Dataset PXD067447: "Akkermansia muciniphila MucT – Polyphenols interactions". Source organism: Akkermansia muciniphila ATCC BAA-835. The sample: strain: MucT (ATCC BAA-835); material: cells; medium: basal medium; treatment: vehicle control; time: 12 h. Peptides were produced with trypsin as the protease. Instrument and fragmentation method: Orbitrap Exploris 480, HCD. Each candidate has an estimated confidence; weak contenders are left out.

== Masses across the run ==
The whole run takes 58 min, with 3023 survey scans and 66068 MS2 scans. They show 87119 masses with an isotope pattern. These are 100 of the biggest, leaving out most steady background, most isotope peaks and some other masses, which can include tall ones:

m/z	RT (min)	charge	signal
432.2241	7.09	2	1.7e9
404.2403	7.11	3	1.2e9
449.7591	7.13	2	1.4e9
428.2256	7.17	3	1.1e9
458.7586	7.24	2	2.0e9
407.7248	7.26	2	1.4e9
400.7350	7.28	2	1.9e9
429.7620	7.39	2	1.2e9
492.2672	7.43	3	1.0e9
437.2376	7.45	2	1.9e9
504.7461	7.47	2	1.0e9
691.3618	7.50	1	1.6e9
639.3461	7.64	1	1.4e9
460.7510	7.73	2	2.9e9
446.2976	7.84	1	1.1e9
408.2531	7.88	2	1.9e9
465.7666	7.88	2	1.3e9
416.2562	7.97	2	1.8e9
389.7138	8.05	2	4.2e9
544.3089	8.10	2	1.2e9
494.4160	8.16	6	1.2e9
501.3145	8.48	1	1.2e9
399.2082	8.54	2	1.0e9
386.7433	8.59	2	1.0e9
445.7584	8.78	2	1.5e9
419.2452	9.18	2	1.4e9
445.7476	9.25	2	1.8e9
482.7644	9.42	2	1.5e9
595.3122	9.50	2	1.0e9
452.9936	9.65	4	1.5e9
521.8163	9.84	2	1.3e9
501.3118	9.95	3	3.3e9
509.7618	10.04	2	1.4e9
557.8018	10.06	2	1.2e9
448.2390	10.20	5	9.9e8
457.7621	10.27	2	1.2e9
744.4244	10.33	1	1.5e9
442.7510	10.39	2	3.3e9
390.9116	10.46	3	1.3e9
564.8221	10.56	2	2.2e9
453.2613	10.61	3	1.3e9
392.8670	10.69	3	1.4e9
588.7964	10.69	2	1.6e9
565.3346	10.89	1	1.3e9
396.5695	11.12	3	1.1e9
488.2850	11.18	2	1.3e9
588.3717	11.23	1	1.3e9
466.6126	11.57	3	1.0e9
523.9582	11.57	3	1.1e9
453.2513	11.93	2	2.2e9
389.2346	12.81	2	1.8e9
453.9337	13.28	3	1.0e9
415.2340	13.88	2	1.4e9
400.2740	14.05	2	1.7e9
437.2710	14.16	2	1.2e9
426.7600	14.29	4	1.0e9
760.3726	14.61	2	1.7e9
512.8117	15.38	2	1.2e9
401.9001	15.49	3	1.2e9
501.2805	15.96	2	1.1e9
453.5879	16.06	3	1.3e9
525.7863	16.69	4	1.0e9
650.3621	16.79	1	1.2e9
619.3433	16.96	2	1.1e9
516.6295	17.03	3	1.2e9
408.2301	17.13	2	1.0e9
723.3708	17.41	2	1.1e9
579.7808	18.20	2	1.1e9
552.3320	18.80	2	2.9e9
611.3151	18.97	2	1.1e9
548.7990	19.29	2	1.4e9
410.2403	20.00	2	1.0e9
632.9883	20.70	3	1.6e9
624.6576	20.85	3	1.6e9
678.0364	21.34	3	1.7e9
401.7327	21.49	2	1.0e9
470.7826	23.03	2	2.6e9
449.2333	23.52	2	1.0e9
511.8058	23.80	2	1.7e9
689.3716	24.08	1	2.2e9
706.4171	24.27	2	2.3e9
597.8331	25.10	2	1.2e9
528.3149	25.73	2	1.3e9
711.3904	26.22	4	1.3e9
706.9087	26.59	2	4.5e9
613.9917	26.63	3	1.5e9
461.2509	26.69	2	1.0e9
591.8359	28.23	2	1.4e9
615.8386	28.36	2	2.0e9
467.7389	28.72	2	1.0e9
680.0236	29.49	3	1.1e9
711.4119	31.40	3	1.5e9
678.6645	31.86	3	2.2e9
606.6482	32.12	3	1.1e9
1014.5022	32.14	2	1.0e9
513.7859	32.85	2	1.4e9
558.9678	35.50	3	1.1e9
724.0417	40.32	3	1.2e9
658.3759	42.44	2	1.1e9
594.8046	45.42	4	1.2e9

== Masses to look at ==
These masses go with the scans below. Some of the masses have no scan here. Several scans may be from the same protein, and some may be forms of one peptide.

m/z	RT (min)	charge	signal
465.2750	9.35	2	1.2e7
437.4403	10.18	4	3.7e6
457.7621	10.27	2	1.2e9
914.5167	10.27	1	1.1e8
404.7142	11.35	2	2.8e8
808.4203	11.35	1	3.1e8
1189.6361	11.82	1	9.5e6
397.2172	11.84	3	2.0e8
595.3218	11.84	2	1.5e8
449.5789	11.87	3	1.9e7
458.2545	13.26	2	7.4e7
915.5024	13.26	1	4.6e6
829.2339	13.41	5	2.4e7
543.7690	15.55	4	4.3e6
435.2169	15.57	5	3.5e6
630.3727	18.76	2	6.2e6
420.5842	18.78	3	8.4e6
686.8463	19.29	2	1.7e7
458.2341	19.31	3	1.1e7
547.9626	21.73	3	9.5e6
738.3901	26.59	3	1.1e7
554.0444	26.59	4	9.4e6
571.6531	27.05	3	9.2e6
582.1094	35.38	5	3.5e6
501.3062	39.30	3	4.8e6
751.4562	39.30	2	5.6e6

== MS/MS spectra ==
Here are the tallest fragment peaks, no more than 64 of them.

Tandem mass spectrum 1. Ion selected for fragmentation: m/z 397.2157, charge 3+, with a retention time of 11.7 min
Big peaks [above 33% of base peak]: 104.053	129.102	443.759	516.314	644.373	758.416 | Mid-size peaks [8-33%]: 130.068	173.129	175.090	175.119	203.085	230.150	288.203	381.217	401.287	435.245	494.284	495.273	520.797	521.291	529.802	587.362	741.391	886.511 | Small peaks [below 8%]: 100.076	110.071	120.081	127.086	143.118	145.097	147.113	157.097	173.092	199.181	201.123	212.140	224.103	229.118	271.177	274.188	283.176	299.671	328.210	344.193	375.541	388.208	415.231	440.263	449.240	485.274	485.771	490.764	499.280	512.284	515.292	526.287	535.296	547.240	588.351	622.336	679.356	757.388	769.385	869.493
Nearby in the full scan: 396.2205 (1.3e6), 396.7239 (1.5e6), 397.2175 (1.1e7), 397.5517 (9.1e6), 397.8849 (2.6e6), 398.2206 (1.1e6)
Best match: MATKNGADIIR (prob. 99%)
From: Large ribosomal subunit protein bL34 (rpmH, B2URJ7)
Peaks accounted for:
y1 +R 175.119
y2 +I 288.203
y3 +I 401.287
y4 +D 516.314
y6 +GA 644.373
y7 +N 758.416
y8 +K 886.511
y8++ 443.759
y9++ +T 494.284
y10++ +A 529.802
b2 +MA 203.085
y2-NH3 271.177
y7-NH3 741.391
y8-NH3++ 435.245
y9-H2O++ 485.274
y9-NH3++ 485.771
y10-H2O++ 520.797
y10-NH3++ 521.291
a2 175.090
internal AT-CO 145.097
internal AT 173.092
internal DI-CO 201.123
internal TK-H2O 212.140
internal DI 229.118
internal TK 230.150
internal TKN 344.193
internal ATKN 415.231
M immonium 104.053

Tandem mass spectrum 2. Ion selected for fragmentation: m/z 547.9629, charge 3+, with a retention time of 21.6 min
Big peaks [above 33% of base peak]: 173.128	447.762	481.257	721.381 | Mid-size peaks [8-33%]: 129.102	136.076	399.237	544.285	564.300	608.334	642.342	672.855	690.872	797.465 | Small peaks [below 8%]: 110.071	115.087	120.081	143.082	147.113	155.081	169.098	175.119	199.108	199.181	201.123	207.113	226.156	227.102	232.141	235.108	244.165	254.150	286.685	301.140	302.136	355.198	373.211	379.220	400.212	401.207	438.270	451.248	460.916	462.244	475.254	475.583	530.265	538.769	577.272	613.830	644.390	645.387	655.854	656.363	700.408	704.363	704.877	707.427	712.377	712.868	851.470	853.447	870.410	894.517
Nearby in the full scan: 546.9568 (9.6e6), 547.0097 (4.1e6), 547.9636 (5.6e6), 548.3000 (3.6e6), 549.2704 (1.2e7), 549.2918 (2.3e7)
Best match: SLPEKWAEEQRLR (prob. 99%)
From: Putative ATP-binding protein (Amuc_0350, B2UMY3)
Peaks accounted for:
y1 +R 175.119
y4++ +QRL 286.685
y7++ +AEE 451.248
y8++ +W 544.285
y9++ +K 608.334
y10++ +E 672.855
y11++ +P 721.381
y11+++ 481.257
b2 +SL 201.123
y11-H2O++ 712.377
y11-NH3++ 712.868
a2 173.128
internal PE-CO 199.108
internal PE 227.102
internal PEK 355.198

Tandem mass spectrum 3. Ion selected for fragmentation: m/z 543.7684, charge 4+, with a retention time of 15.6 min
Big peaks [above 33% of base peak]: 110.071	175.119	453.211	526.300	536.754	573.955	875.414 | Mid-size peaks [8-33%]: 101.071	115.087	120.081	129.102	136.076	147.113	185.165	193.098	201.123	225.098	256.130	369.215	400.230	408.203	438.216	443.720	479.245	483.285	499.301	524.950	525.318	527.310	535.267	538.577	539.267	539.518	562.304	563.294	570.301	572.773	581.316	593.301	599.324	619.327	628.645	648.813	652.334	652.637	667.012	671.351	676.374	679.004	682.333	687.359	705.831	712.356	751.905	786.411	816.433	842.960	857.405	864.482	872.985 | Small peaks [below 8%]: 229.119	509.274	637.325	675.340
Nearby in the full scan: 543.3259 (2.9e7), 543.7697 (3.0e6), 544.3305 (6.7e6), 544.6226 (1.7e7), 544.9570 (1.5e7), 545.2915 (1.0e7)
Best match: HSLDMRFEKVEETSHGAAK (prob. 90%)
From: Membrane-fusion protein-like protein (Amuc_1060, B2UR01)
Peaks accounted for:
y1 +K 147.113
y6 570.301
y7 +T 671.351
y15+++ 573.955
y18+++ +SLD 679.004
b2 +HS 225.098
b4 +LD 453.211
y1-H2O 129.102
y2-NH3 201.123
p-H2O++++ 539.267
p-NH3++++ 539.518
H immonium 110.071
F immonium 120.081

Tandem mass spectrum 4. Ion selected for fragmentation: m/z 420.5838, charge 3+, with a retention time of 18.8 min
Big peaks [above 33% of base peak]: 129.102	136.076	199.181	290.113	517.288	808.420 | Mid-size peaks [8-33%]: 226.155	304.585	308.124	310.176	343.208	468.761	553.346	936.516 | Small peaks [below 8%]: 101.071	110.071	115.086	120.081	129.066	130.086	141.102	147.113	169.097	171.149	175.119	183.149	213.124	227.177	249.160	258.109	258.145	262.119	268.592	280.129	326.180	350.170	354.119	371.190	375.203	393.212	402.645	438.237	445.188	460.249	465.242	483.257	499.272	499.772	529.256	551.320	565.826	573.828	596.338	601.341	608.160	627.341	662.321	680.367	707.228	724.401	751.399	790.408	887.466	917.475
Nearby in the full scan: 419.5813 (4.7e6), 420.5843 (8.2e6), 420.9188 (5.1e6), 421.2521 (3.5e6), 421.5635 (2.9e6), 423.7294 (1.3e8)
Best match: LLPKGAEIQYK (prob. 99%)
From: Large ribosomal subunit protein bL34 (rpmH, B2URJ7)
Peaks accounted for:
y1 +K 147.113
y2 +Y 310.176
y3 +Q 438.237
y4 +I 551.320
y5 +E 680.367
y6 +A 751.399
y7 +G 808.420
y8 +K 936.516
y8++ 468.761
y9++ +P 517.288
y10++ +L 573.828
b2 +LL 227.177
y1-H2O 129.102
y1-NH3 130.086
y7-H2O 790.408
y8-NH3++ 460.249
a2 199.181
internal GA 129.066
internal PK 226.155
internal GAE 258.109
internal EIQ 371.190
internal PKGAE 483.257
internal PKGAEI 596.338
Q immonium 101.071
Y immonium 136.076

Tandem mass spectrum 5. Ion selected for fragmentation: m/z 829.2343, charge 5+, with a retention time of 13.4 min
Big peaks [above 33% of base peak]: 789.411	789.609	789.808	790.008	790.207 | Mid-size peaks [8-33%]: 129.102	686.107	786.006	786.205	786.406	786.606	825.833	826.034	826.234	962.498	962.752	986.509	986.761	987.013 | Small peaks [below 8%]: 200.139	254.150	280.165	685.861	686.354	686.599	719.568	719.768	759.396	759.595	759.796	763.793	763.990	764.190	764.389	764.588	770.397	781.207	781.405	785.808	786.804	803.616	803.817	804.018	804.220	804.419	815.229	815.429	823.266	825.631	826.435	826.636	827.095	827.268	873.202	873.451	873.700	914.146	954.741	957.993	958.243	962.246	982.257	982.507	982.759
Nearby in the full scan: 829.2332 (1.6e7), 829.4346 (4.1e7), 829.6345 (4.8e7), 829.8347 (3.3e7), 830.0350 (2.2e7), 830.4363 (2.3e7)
Best match: none found

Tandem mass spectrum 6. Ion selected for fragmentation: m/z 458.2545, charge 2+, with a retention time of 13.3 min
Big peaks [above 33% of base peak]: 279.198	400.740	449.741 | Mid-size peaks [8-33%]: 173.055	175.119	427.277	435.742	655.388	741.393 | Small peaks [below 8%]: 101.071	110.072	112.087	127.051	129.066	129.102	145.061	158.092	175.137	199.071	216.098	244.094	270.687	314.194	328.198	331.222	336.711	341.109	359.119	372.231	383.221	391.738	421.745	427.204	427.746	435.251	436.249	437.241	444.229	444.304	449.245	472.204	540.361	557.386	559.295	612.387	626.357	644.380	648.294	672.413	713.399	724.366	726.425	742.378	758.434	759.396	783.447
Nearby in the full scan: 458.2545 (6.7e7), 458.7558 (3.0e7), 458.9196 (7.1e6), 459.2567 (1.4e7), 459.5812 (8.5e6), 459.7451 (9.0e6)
Best match: N[+0.9840]GADIIRR (prob. 99%)
From: Large ribosomal subunit protein bL34 (rpmH, B2URJ7)
Peaks accounted for:
y1 +R 175.119
y2 +R 331.222
y3 +I 444.304
y4 +I 557.386
y4++ 279.198
y5 +D 672.413
y5++ 336.711
y6++ +A 372.231
y7++ +G 400.740
b2 +N[+0.9840]G 173.055
b3 +A 244.094
b4 +D 359.119
b5 +I 472.204
b7 +IR 741.393
y1-NH3 158.092
y2-NH3 314.194
y3-NH3 427.277
y4-NH3 540.361
y4-NH3++ 270.687
y5-NH3 655.388
y5-NH3++ 328.198
y6-NH3 726.425
y7-NH3 783.447
y7-H2O++ 391.738
b4-H2O 341.109
b7-NH3 724.366
a2 145.061
a3 216.098
a7 713.399
p-H2O++ 449.245
p-NH3++ 449.741
internal GA-CO 101.071
internal GA 129.066
R-NH3 immonium 112.087

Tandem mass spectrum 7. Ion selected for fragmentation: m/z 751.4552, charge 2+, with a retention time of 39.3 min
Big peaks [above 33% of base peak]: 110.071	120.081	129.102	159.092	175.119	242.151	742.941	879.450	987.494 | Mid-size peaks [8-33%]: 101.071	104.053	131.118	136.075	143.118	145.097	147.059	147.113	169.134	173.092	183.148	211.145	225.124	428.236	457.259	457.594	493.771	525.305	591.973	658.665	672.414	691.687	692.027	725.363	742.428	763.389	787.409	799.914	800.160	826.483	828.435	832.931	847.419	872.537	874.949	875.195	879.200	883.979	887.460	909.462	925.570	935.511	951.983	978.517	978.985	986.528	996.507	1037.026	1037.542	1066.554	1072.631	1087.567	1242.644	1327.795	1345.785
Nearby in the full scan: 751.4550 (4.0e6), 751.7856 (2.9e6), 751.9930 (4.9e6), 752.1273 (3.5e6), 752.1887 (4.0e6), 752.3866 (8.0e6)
Best match: RFLNVPVVFLAAR (prob. 99%)
From: Putative ATP-binding protein (Amuc_0350, B2UMY3)
Peaks accounted for:
y1 +R 175.119
y8 872.537
y12 1345.785
b7 826.483
b8 +V 925.570
b9 +F 1072.631
b12 +LAA 1327.795
p-NH3++ 742.941
F immonium 120.081

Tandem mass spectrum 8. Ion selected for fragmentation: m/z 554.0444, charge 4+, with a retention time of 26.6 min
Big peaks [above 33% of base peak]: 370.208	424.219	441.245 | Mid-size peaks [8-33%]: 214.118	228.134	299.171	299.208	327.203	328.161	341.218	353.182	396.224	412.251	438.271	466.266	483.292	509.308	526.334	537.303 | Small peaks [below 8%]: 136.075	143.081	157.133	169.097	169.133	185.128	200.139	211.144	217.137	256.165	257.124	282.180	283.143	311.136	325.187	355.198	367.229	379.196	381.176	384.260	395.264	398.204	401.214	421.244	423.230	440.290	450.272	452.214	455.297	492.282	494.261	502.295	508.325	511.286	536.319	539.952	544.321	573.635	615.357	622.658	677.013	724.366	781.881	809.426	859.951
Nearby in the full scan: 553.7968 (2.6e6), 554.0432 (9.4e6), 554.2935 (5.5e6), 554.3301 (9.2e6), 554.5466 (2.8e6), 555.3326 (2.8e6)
Best match: ALYFTPDRIPEGTHAGQLAR (prob. 90%)
From: Membrane-fusion protein-like protein (Amuc_1060, B2UR01)
Peaks accounted for:
y5 544.321
y6 +A 615.357
y15++ 809.426
y15+++ 539.952
y16++ +T 859.951
y16+++ 573.635
y17+++ +F 622.658
y18+++ +Y 677.013
b2 +AL 185.128
a2 157.133
Y immonium 136.075

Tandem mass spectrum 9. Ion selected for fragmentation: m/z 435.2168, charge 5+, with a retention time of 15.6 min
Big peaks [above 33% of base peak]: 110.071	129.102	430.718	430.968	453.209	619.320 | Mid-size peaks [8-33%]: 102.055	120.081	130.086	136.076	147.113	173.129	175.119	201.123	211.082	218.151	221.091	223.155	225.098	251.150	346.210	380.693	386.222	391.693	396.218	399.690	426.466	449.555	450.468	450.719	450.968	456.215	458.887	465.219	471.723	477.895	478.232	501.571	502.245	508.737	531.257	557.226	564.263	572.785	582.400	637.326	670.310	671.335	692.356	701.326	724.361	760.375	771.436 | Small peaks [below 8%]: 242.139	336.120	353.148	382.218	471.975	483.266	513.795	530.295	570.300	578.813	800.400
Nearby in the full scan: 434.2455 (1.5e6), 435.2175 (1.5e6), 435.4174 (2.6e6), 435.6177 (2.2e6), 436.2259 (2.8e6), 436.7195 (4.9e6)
The same neutral mass as scan 3, in a different charge state and at about the same time. Shared peaks include that scan's b2, b4, y1, y6 and y7.
Best match: HSLDMRFEKVEETSHGAAK (prob. 99%)
From: Membrane-fusion protein-like protein (Amuc_1060, B2UR01)
Peaks accounted for:
y1 +K 147.113
y2 +A 218.151
y4 +GA 346.210
y5 +H 483.266
y5++ 242.139
y6 +S 570.300
y7 +T 671.335
y8 +E 800.400
y9++ +E 465.219
y11++ +KV 578.813
y13+++ +FE 478.232
b2 +HS 225.098
b4 +LD 453.209
b8++ 508.737
b9++ +K 572.785
y1-H2O 129.102
y1-NH3 130.086
y2-NH3 201.123
y8-H2O++ 391.693
y9-H2O++ 456.215
b9-NH3++ 564.263
E immonium 102.055
H immonium 110.071
F immonium 120.081

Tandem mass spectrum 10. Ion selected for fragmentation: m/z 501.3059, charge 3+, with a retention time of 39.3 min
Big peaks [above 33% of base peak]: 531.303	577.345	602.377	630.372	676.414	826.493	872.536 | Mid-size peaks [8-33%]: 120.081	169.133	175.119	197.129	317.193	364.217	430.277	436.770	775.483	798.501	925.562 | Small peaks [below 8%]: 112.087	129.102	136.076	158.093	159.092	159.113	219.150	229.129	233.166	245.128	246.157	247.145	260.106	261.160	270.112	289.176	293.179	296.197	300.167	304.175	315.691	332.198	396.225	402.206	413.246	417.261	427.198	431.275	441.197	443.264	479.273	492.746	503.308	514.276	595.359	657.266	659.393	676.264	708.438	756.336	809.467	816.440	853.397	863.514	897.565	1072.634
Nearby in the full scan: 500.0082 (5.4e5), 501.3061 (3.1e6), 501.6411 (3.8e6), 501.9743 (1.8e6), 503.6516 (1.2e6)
Same neutral mass as scan 7, in a different charge state and at about the same time. Shared peaks include that scan's b7, b8, b9, y1 and y8.
Best match: RFLNVPVVFLAAR (prob. 99%)
From: Putative ATP-binding protein (Amuc_0350, B2UMY3)
Peaks accounted for:
y1 +R 175.119
y2 +A 246.157
y3 +A 317.193
y4 +L 430.277
y5 +F 577.345
y5++ 289.176
y6 +V 676.414
y7 +V 775.483
y8 +P 872.536
y8++ 436.770
b2 +RF 304.175
b3 +L 417.261
b4 +N 531.303
b5 +V 630.372
b5++ 315.691
b6++ +P 364.217
b7 +V 826.493
b8 +V 925.562
b9 +F 1072.634
y1-NH3 158.093
y2-NH3 229.129
y3-NH3 300.167
y4-NH3 413.246
y6-NH3 659.393
b4-NH3 514.276
b7-NH3 809.467
a4 503.308
a5 602.377
a7 798.501
a8 897.565
internal VP-CO 169.133
internal VP 197.129
internal VF-CO 219.150
internal FL-CO 233.166
internal VF 247.145
internal FL 261.160
internal VPV 296.197
internal FLA 332.198
internal PVVF 443.264
R-NH3 immonium 112.087
F immonium 120.081

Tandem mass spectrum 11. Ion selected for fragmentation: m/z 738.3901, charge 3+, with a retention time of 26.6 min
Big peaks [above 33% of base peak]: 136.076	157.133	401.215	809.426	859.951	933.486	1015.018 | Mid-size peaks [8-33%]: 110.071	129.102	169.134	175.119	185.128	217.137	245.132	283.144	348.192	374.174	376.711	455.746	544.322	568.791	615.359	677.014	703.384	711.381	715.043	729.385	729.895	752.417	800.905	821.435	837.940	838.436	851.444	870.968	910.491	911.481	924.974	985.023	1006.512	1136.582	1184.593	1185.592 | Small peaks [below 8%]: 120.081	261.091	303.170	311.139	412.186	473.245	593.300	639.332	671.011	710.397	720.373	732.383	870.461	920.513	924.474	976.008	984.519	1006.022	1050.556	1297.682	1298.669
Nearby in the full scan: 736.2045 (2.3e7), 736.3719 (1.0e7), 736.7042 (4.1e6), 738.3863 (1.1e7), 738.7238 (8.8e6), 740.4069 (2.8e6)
Same neutral mass as scan 8, at another charge and at about the same time. Recurring here: that scan's b2, y5, y6, y15++, y16++ and y18+++.
Best match: ALYFTPDRIPEGTHAGQLAR (prob. 99%)
From: Membrane-fusion protein-like protein (Amuc_1060, B2UR01)
Peaks accounted for:
y1 +R 175.119
y5 544.322
y6 +A 615.359
y7 +H 752.417
y7++ 376.711
y9 +GT 910.491
y9++ 455.746
y11 +PE 1136.582
y11++ 568.791
y13++ +RI 703.384
y15++ +PD 809.426
y16++ +T 859.951
y17++ +F 933.486
y18++ +Y 1015.018
y18+++ 677.014
b2 +AL 185.128
b3 +Y 348.192
y16-NH3++ 851.444
y17-H2O++ 924.474
y17-NH3++ 924.974
y18-NH3++ 1006.512
a2 157.133
p-H2O+++ 732.383
internal YF-CO 283.144
internal YF 311.139
internal YFT 412.186
H immonium 110.071
F immonium 120.081
Y immonium 136.076

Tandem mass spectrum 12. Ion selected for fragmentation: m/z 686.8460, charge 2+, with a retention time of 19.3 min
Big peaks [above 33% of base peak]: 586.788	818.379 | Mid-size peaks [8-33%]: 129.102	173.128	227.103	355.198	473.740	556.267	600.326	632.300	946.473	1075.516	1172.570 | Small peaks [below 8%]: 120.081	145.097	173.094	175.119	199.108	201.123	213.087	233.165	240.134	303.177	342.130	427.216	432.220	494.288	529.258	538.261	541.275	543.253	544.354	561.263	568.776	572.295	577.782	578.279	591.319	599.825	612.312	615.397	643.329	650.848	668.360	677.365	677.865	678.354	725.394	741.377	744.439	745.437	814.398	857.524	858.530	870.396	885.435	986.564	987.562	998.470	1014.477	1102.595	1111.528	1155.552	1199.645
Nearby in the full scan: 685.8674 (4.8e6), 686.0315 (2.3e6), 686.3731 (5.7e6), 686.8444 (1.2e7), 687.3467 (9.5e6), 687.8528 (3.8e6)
Relative to scan 2, this peptide measures about 269.19 Da lighter. The peaks in common include scan 2's b2 and y1. Shifted by that mass, divided by the ion's charge: scan 2's y9++ to 473.740 (y7++ here), y10++ to 538.261 (y8++ here), y11++ to 586.788 (y9++ here).
Best match: SLPEKWAEEQR (prob. 99%)
From: Putative ATP-binding protein (Amuc_0350, B2UMY3)
Peaks accounted for:
y1 +R 175.119
y2 +Q 303.177
y3 +E 432.220
y4 +E 561.263
y5 +A 632.300
y6 +W 818.379
y7 +K 946.473
y7++ 473.740
y8 +E 1075.516
y8++ 538.261
y9 +P 1172.570
y9++ 586.788
y10++ +L 643.329
b2 +SL 201.123
b4 +PE 427.216
y4-H2O 543.253
y8-H2O++ 529.258
y9-NH3 1155.552
y9-H2O++ 577.782
y9-NH3++ 578.279
a2 173.128
internal PE-CO 199.108
internal PE 227.103
internal PEK 355.198
internal PEKW 541.275
internal PEKWA 612.312
Further peaks fit a co-eluting peptide: ATPDELEAARIGK, charge 2, m/z 685.87; its peaks: y5 544.354, y6 615.397, y7 744.439, y8 857.524, y9 986.564

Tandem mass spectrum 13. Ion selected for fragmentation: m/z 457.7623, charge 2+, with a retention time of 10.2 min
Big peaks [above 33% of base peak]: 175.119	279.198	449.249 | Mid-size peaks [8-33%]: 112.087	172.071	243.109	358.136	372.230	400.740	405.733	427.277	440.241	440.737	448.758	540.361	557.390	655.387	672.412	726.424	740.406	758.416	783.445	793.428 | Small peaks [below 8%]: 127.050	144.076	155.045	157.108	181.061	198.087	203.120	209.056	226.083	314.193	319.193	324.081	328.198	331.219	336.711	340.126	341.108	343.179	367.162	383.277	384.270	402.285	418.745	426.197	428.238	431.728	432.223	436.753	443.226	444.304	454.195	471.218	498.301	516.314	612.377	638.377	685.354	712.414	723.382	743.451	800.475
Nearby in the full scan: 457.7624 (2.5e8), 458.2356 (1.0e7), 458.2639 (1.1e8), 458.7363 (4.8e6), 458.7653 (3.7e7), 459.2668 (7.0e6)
Against scan 6, this peptide measures about 0.98 Da lighter. Recurring here: that scan's y2, y3, y4, y4++, y5, y5++, y6++ and y7++. Moved by the same mass: scan 6's b2 to 172.071, b3 to 243.109, b4 to 358.136, b5 to 471.218, b7 to 740.406.
Best match: NGADIIRR (prob. 99%)
From: Large ribosomal subunit protein bL34 (rpmH, B2URJ7)
Peaks accounted for:
y1 +R 175.119
y2 +R 331.219
y3 +I 444.304
y4 +I 557.390
y4++ 279.198
y5 +D 672.412
y5++ 336.711
y6 +A 743.451
y6++ 372.230
y7 +G 800.475
y7++ 400.740
b2 +NG 172.071
b3 +A 243.109
b4 +D 358.136
b5 +I 471.218
b7 +IR 740.406
y1-H2O 157.108
y2-NH3 314.193
y3-NH3 427.277
y4-NH3 540.361
y5-NH3 655.387
y5-NH3++ 328.198
y6-NH3 726.424
y7-NH3 783.445
b2-NH3 155.045
b3-NH3 226.083
b4-H2O 340.126
b4-NH3 341.108
b5-NH3 454.195
b7-NH3 723.382
a2 144.076
a5 443.226
a7 712.414
p-H2O++ 448.758
p-NH3++ 449.249
internal IIR 383.277
internal DIIR 498.301
R-NH3 immonium 112.087

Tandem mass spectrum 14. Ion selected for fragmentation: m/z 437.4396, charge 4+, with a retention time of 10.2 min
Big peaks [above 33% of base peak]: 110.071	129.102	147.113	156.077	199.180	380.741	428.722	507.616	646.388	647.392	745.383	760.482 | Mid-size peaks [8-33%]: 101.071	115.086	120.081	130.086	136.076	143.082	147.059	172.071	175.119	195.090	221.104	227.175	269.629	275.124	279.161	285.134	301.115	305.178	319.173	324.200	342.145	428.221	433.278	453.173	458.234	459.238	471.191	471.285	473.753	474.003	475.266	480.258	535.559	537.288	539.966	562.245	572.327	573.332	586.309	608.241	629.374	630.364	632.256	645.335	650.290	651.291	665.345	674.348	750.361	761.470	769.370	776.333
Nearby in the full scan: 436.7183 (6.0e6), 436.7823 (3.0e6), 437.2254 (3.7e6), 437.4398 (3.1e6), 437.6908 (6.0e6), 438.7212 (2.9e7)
Best match: AAGHFHADGQFHEGEH (prob. 90%)
From: Membrane-fusion protein-like protein (Amuc_1060, B2UR01)
Peaks accounted for:
y1 +H 156.077
y3 +GE 342.145
y4 +E 471.191
y5 +H 608.241
y11++ 632.256
y14+++ +GHF 535.559
b2 +AA 143.082
y4-H2O 453.173
a2 115.086
Q immonium 101.071
H immonium 110.071
F immonium 120.081

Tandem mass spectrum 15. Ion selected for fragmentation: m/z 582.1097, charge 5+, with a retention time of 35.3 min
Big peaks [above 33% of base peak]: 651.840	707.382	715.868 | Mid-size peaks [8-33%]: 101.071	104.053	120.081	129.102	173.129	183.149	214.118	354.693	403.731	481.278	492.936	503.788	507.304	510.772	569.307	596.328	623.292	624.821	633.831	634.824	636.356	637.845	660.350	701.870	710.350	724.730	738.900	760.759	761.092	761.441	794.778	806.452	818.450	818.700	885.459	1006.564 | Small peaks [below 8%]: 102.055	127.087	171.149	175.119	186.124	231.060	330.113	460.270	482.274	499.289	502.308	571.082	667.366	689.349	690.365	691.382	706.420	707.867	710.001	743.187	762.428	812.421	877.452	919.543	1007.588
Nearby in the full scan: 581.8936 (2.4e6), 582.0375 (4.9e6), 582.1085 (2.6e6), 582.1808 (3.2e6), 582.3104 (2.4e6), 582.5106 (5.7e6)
Best match: DGRFFLQRPGQQPIEMSLVAEGFKR (prob. 99%)
From: Putative ATP-binding protein (Amuc_0350, B2UMY3)
Peaks accounted for:
y1 +R 175.119
y4 +GFK 507.304
y5 +E 636.356
y6 +A 707.382
y7 +V 806.452
y7++ 403.731
y8 +L 919.543
y8++ 460.270
y9 +S 1006.564
y9++ 503.788
y10++ +M 569.307
y11++ +E 633.831
y12++ +I 690.365
y13++ +P 738.900
y13+++ 492.936
b5 623.292
b8++ +LQR 510.772
b11++ +PGQ 651.840
b12++ +Q 715.868
b15++ +PIE 885.459
y11-H2O++ 624.821
b14-NH3++ 812.421
Q immonium 101.071
E immonium 102.055
M immonium 104.053
F immonium 120.081

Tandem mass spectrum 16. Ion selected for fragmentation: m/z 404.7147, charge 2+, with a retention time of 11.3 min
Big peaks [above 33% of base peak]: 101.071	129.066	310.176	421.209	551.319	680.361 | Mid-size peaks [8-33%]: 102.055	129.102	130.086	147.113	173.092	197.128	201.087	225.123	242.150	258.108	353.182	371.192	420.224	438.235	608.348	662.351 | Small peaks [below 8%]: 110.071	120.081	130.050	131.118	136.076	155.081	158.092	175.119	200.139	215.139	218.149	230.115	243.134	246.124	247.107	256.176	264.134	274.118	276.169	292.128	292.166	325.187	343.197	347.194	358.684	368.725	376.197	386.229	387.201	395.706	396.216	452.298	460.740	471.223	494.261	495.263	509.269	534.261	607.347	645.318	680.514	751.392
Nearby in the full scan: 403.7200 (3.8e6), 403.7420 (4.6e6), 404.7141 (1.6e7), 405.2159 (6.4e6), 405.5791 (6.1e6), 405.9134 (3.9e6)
Compared with scan 4, the neutral mass is about 451.31 Da lighter. Shared peaks include that scan's y1, y2, y3, y4, y5 and y6.
Best match: GAEIQYK (prob. 99%)
From: Large ribosomal subunit protein bL34 (rpmH, B2URJ7)
Peaks accounted for:
y1 +K 147.113
y2 +Y 310.176
y3 +Q 438.235
y4 +I 551.319
y5 +E 680.361
y6 +A 751.392
b2 +GA 129.066
b3 +E 258.108
b4 +I 371.192
y1-H2O 129.102
y1-NH3 130.086
y2-H2O 292.166
y3-H2O 420.224
y3-NH3 421.209
y5-H2O 662.351
b4-H2O 353.182
a2 101.071
a3 230.115
a4 343.197
p-H2O++ 395.706
internal AE-CO 173.092
internal AE 201.087
internal EI-CO 215.139
internal EI-H2O 225.123
internal IQ 242.150
internal EI 243.134
internal QY-CO 264.134
internal QY 292.128
E immonium 102.055
Y immonium 136.076

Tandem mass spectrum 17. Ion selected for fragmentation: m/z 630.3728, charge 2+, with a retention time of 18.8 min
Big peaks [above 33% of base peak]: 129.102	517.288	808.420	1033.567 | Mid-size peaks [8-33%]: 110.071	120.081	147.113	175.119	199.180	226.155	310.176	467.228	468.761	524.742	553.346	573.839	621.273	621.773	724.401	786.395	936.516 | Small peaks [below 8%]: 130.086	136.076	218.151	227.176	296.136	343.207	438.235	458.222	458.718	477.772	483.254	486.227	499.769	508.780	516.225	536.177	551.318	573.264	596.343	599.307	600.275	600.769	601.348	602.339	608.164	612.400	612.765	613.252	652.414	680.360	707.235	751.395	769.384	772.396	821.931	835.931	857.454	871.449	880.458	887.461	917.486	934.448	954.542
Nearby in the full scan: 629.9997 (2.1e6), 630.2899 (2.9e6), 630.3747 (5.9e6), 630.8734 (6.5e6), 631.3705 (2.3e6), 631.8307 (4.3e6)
Same neutral mass as scan 4, in a different charge state and at about the same time. The peaks in common include that scan's y3, y4, y5, y6, y7, y8, y8++ and y9++.
Best match: LLPKGAEIQYK (prob. 99%)
From: Large ribosomal subunit protein bL34 (rpmH, B2URJ7)
Peaks accounted for:
y1 +K 147.113
y2 +Y 310.176
y3 +Q 438.235
y4 +I 551.318
y5 +E 680.360
y6 +A 751.395
y7 +G 808.420
y8 +K 936.516
y8++ 468.761
y9 +P 1033.567
y9++ 517.288
b2 +LL 227.176
y1-H2O 129.102
y1-NH3 130.086
y9-NH3++ 508.780
a2 199.180
internal PK 226.155
internal PKGAE 483.254
internal PKGAEI 596.343
Y immonium 136.076

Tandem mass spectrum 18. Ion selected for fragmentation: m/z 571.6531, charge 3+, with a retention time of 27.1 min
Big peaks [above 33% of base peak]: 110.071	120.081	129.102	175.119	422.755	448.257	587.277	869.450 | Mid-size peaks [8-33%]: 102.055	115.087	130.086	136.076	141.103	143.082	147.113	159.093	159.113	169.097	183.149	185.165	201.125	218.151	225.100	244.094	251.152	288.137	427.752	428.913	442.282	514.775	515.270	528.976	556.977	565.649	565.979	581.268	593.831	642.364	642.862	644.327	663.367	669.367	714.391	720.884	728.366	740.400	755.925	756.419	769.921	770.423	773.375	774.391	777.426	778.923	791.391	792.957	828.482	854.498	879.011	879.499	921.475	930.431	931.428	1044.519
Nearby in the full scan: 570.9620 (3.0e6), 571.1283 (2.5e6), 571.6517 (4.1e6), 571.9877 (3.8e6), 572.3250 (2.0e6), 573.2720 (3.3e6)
Best match: AALDRAAAELGTLRER (prob. 90%)
From: Membrane-fusion protein-like protein (Amuc_1060, B2UR01)
Peaks accounted for:
y1 +R 175.119
y7++ 422.755
y11++ 593.831
b2 +AA 143.082
b7 669.367
b8 +A 740.400
b9 +E 869.450
b15++ 769.921
y6-NH3 714.391
y12-NH3++ 663.367
y13-NH3++ 720.884
y14-NH3++ 777.426
a2 115.087
p-H2O+++ 565.649
p-NH3+++ 565.979
E immonium 102.055
b15++ iso1 770.423

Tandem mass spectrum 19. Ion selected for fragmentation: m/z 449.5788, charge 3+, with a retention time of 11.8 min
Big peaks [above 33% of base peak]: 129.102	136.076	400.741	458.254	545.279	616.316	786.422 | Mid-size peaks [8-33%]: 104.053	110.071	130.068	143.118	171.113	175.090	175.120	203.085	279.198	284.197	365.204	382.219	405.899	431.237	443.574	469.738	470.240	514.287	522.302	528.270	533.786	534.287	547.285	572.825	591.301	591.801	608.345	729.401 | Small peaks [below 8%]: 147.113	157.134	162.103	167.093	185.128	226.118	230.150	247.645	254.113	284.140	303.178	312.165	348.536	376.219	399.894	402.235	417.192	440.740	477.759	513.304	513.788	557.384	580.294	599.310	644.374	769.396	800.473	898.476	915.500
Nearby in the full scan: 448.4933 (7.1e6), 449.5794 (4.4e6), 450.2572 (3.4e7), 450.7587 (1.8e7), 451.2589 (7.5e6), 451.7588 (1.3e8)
Against scan 6, this peptide measures about 431.22 Da heavier. The peaks in common include that scan's y1, y4, y4++ and y7++.
Best match: MATKN[+0.9840]GADIIRR (prob. 99%)
From: Large ribosomal subunit protein bL34 (rpmH, B2URJ7)
Peaks accounted for:
y1 +R 175.120
y4 +IIR 557.384
y4++ 279.198
y7 +GAD 800.473
y7++ 400.741
y8 +N[+0.9840] 915.500
y8++ 458.254
y9++ +K 522.302
y9+++ 348.536
y10++ +T 572.825
y10+++ 382.219
y11++ +A 608.345
y11+++ 405.899
b2 +MA 203.085
y8-NH3 898.476
y9-NH3++ 513.788
a2 175.090
p-H2O+++ 443.574
M immonium 104.053

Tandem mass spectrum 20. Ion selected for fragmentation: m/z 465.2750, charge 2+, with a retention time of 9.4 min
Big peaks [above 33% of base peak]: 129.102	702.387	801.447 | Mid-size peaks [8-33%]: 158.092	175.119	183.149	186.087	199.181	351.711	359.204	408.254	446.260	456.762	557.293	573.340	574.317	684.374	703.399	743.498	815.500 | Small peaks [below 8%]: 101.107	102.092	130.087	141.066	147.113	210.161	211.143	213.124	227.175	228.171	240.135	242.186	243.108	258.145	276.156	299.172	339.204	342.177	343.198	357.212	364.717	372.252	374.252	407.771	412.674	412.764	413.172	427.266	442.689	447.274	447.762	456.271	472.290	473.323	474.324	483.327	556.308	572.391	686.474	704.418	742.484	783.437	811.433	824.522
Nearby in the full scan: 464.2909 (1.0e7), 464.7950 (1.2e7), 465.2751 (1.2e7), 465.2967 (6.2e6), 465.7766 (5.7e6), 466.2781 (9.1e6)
Best match: KVETLPSR (prob. 99%)
From: Membrane-fusion protein-like protein (Amuc_1060, B2UR01)
Peaks accounted for:
y1 +R 175.119
y3 +PS 359.204
y4 +L 472.290
y5 +T 573.340
y6 +E 702.387
y7 +V 801.447
b2 +KV 228.171
b3 +E 357.212
y1-NH3 158.092
y3-NH3 342.177
y5-NH3 556.308
y6-H2O 684.374
y7-H2O 783.437
b2-H2O 210.161
b2-NH3 211.143
b3-H2O 339.204
a1 101.107
p-H2O++ 456.271
p-NH3++ 456.762

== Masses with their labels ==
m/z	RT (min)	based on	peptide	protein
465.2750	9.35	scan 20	KVETLPSR	Membrane-fusion protein-like protein (B2UR01)
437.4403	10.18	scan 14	AAGHFHADGQFHEGEH	Membrane-fusion protein-like protein (B2UR01)
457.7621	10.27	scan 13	NGADIIRR	rpmH
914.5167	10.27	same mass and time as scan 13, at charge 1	NGADIIRR	rpmH
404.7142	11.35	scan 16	GAEIQYK	rpmH
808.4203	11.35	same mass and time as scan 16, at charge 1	GAEIQYK	rpmH
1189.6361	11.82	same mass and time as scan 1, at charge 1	MATKNGADIIR	rpmH
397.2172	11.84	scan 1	MATKNGADIIR	rpmH
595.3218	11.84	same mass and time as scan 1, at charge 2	MATKNGADIIR	rpmH
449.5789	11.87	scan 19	MATKN[+0.9840]GADIIRR	rpmH
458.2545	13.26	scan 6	N[+0.9840]GADIIRR	rpmH
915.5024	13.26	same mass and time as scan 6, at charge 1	N[+0.9840]GADIIRR	rpmH
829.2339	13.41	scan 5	unlabelled	-
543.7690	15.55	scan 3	HSLDMRFEKVEETSHGAAK	Membrane-fusion protein-like protein (B2UR01)
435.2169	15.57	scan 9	HSLDMRFEKVEETSHGAAK	Membrane-fusion protein-like protein (B2UR01)
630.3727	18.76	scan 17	LLPKGAEIQYK	rpmH
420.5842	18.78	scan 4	LLPKGAEIQYK	rpmH
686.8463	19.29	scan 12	SLPEKWAEEQR	Putative ATP-binding protein (B2UMY3)
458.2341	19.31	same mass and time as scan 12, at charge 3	SLPEKWAEEQR	Putative ATP-binding protein (B2UMY3)
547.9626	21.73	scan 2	SLPEKWAEEQRLR	Putative ATP-binding protein (B2UMY3)
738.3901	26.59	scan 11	ALYFTPDRIPEGTHAGQLAR	Membrane-fusion protein-like protein (B2UR01)
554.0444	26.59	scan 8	ALYFTPDRIPEGTHAGQLAR	Membrane-fusion protein-like protein (B2UR01)
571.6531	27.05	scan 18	AALDRAAAELGTLRER	Membrane-fusion protein-like protein (B2UR01)
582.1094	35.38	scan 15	DGRFFLQRPGQQPIEMSLVAEGFKR	Putative ATP-binding protein (B2UMY3)
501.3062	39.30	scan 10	RFLNVPVVFLAAR	Putative ATP-binding protein (B2UMY3)
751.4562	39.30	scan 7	RFLNVPVVFLAAR	Putative ATP-binding protein (B2UMY3)

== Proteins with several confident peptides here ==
- Scans 1, 4, 6, 13, 16, 17 and 19: 5 peptides of Large ribosomal subunit protein bL34 (rpmH, B2URJ7). These scans cover residues 23-34 and 43-53 of its 61 residues.
- Scans 2, 7, 10, 12 and 15: 4 peptides of Putative ATP-binding protein (Amuc_0350, B2UMY3). These scans cover residues 57-69, 133-145 and 208-232 of its 358 residues.
- Scans 3, 8, 9, 11, 14, 18 and 20: 5 peptides of Membrane-fusion protein-like protein (Amuc_1060, B2UR01). These scans cover residues 123-141, 201-216, 353-372, 415-422 and 459-474 of its 474 residues.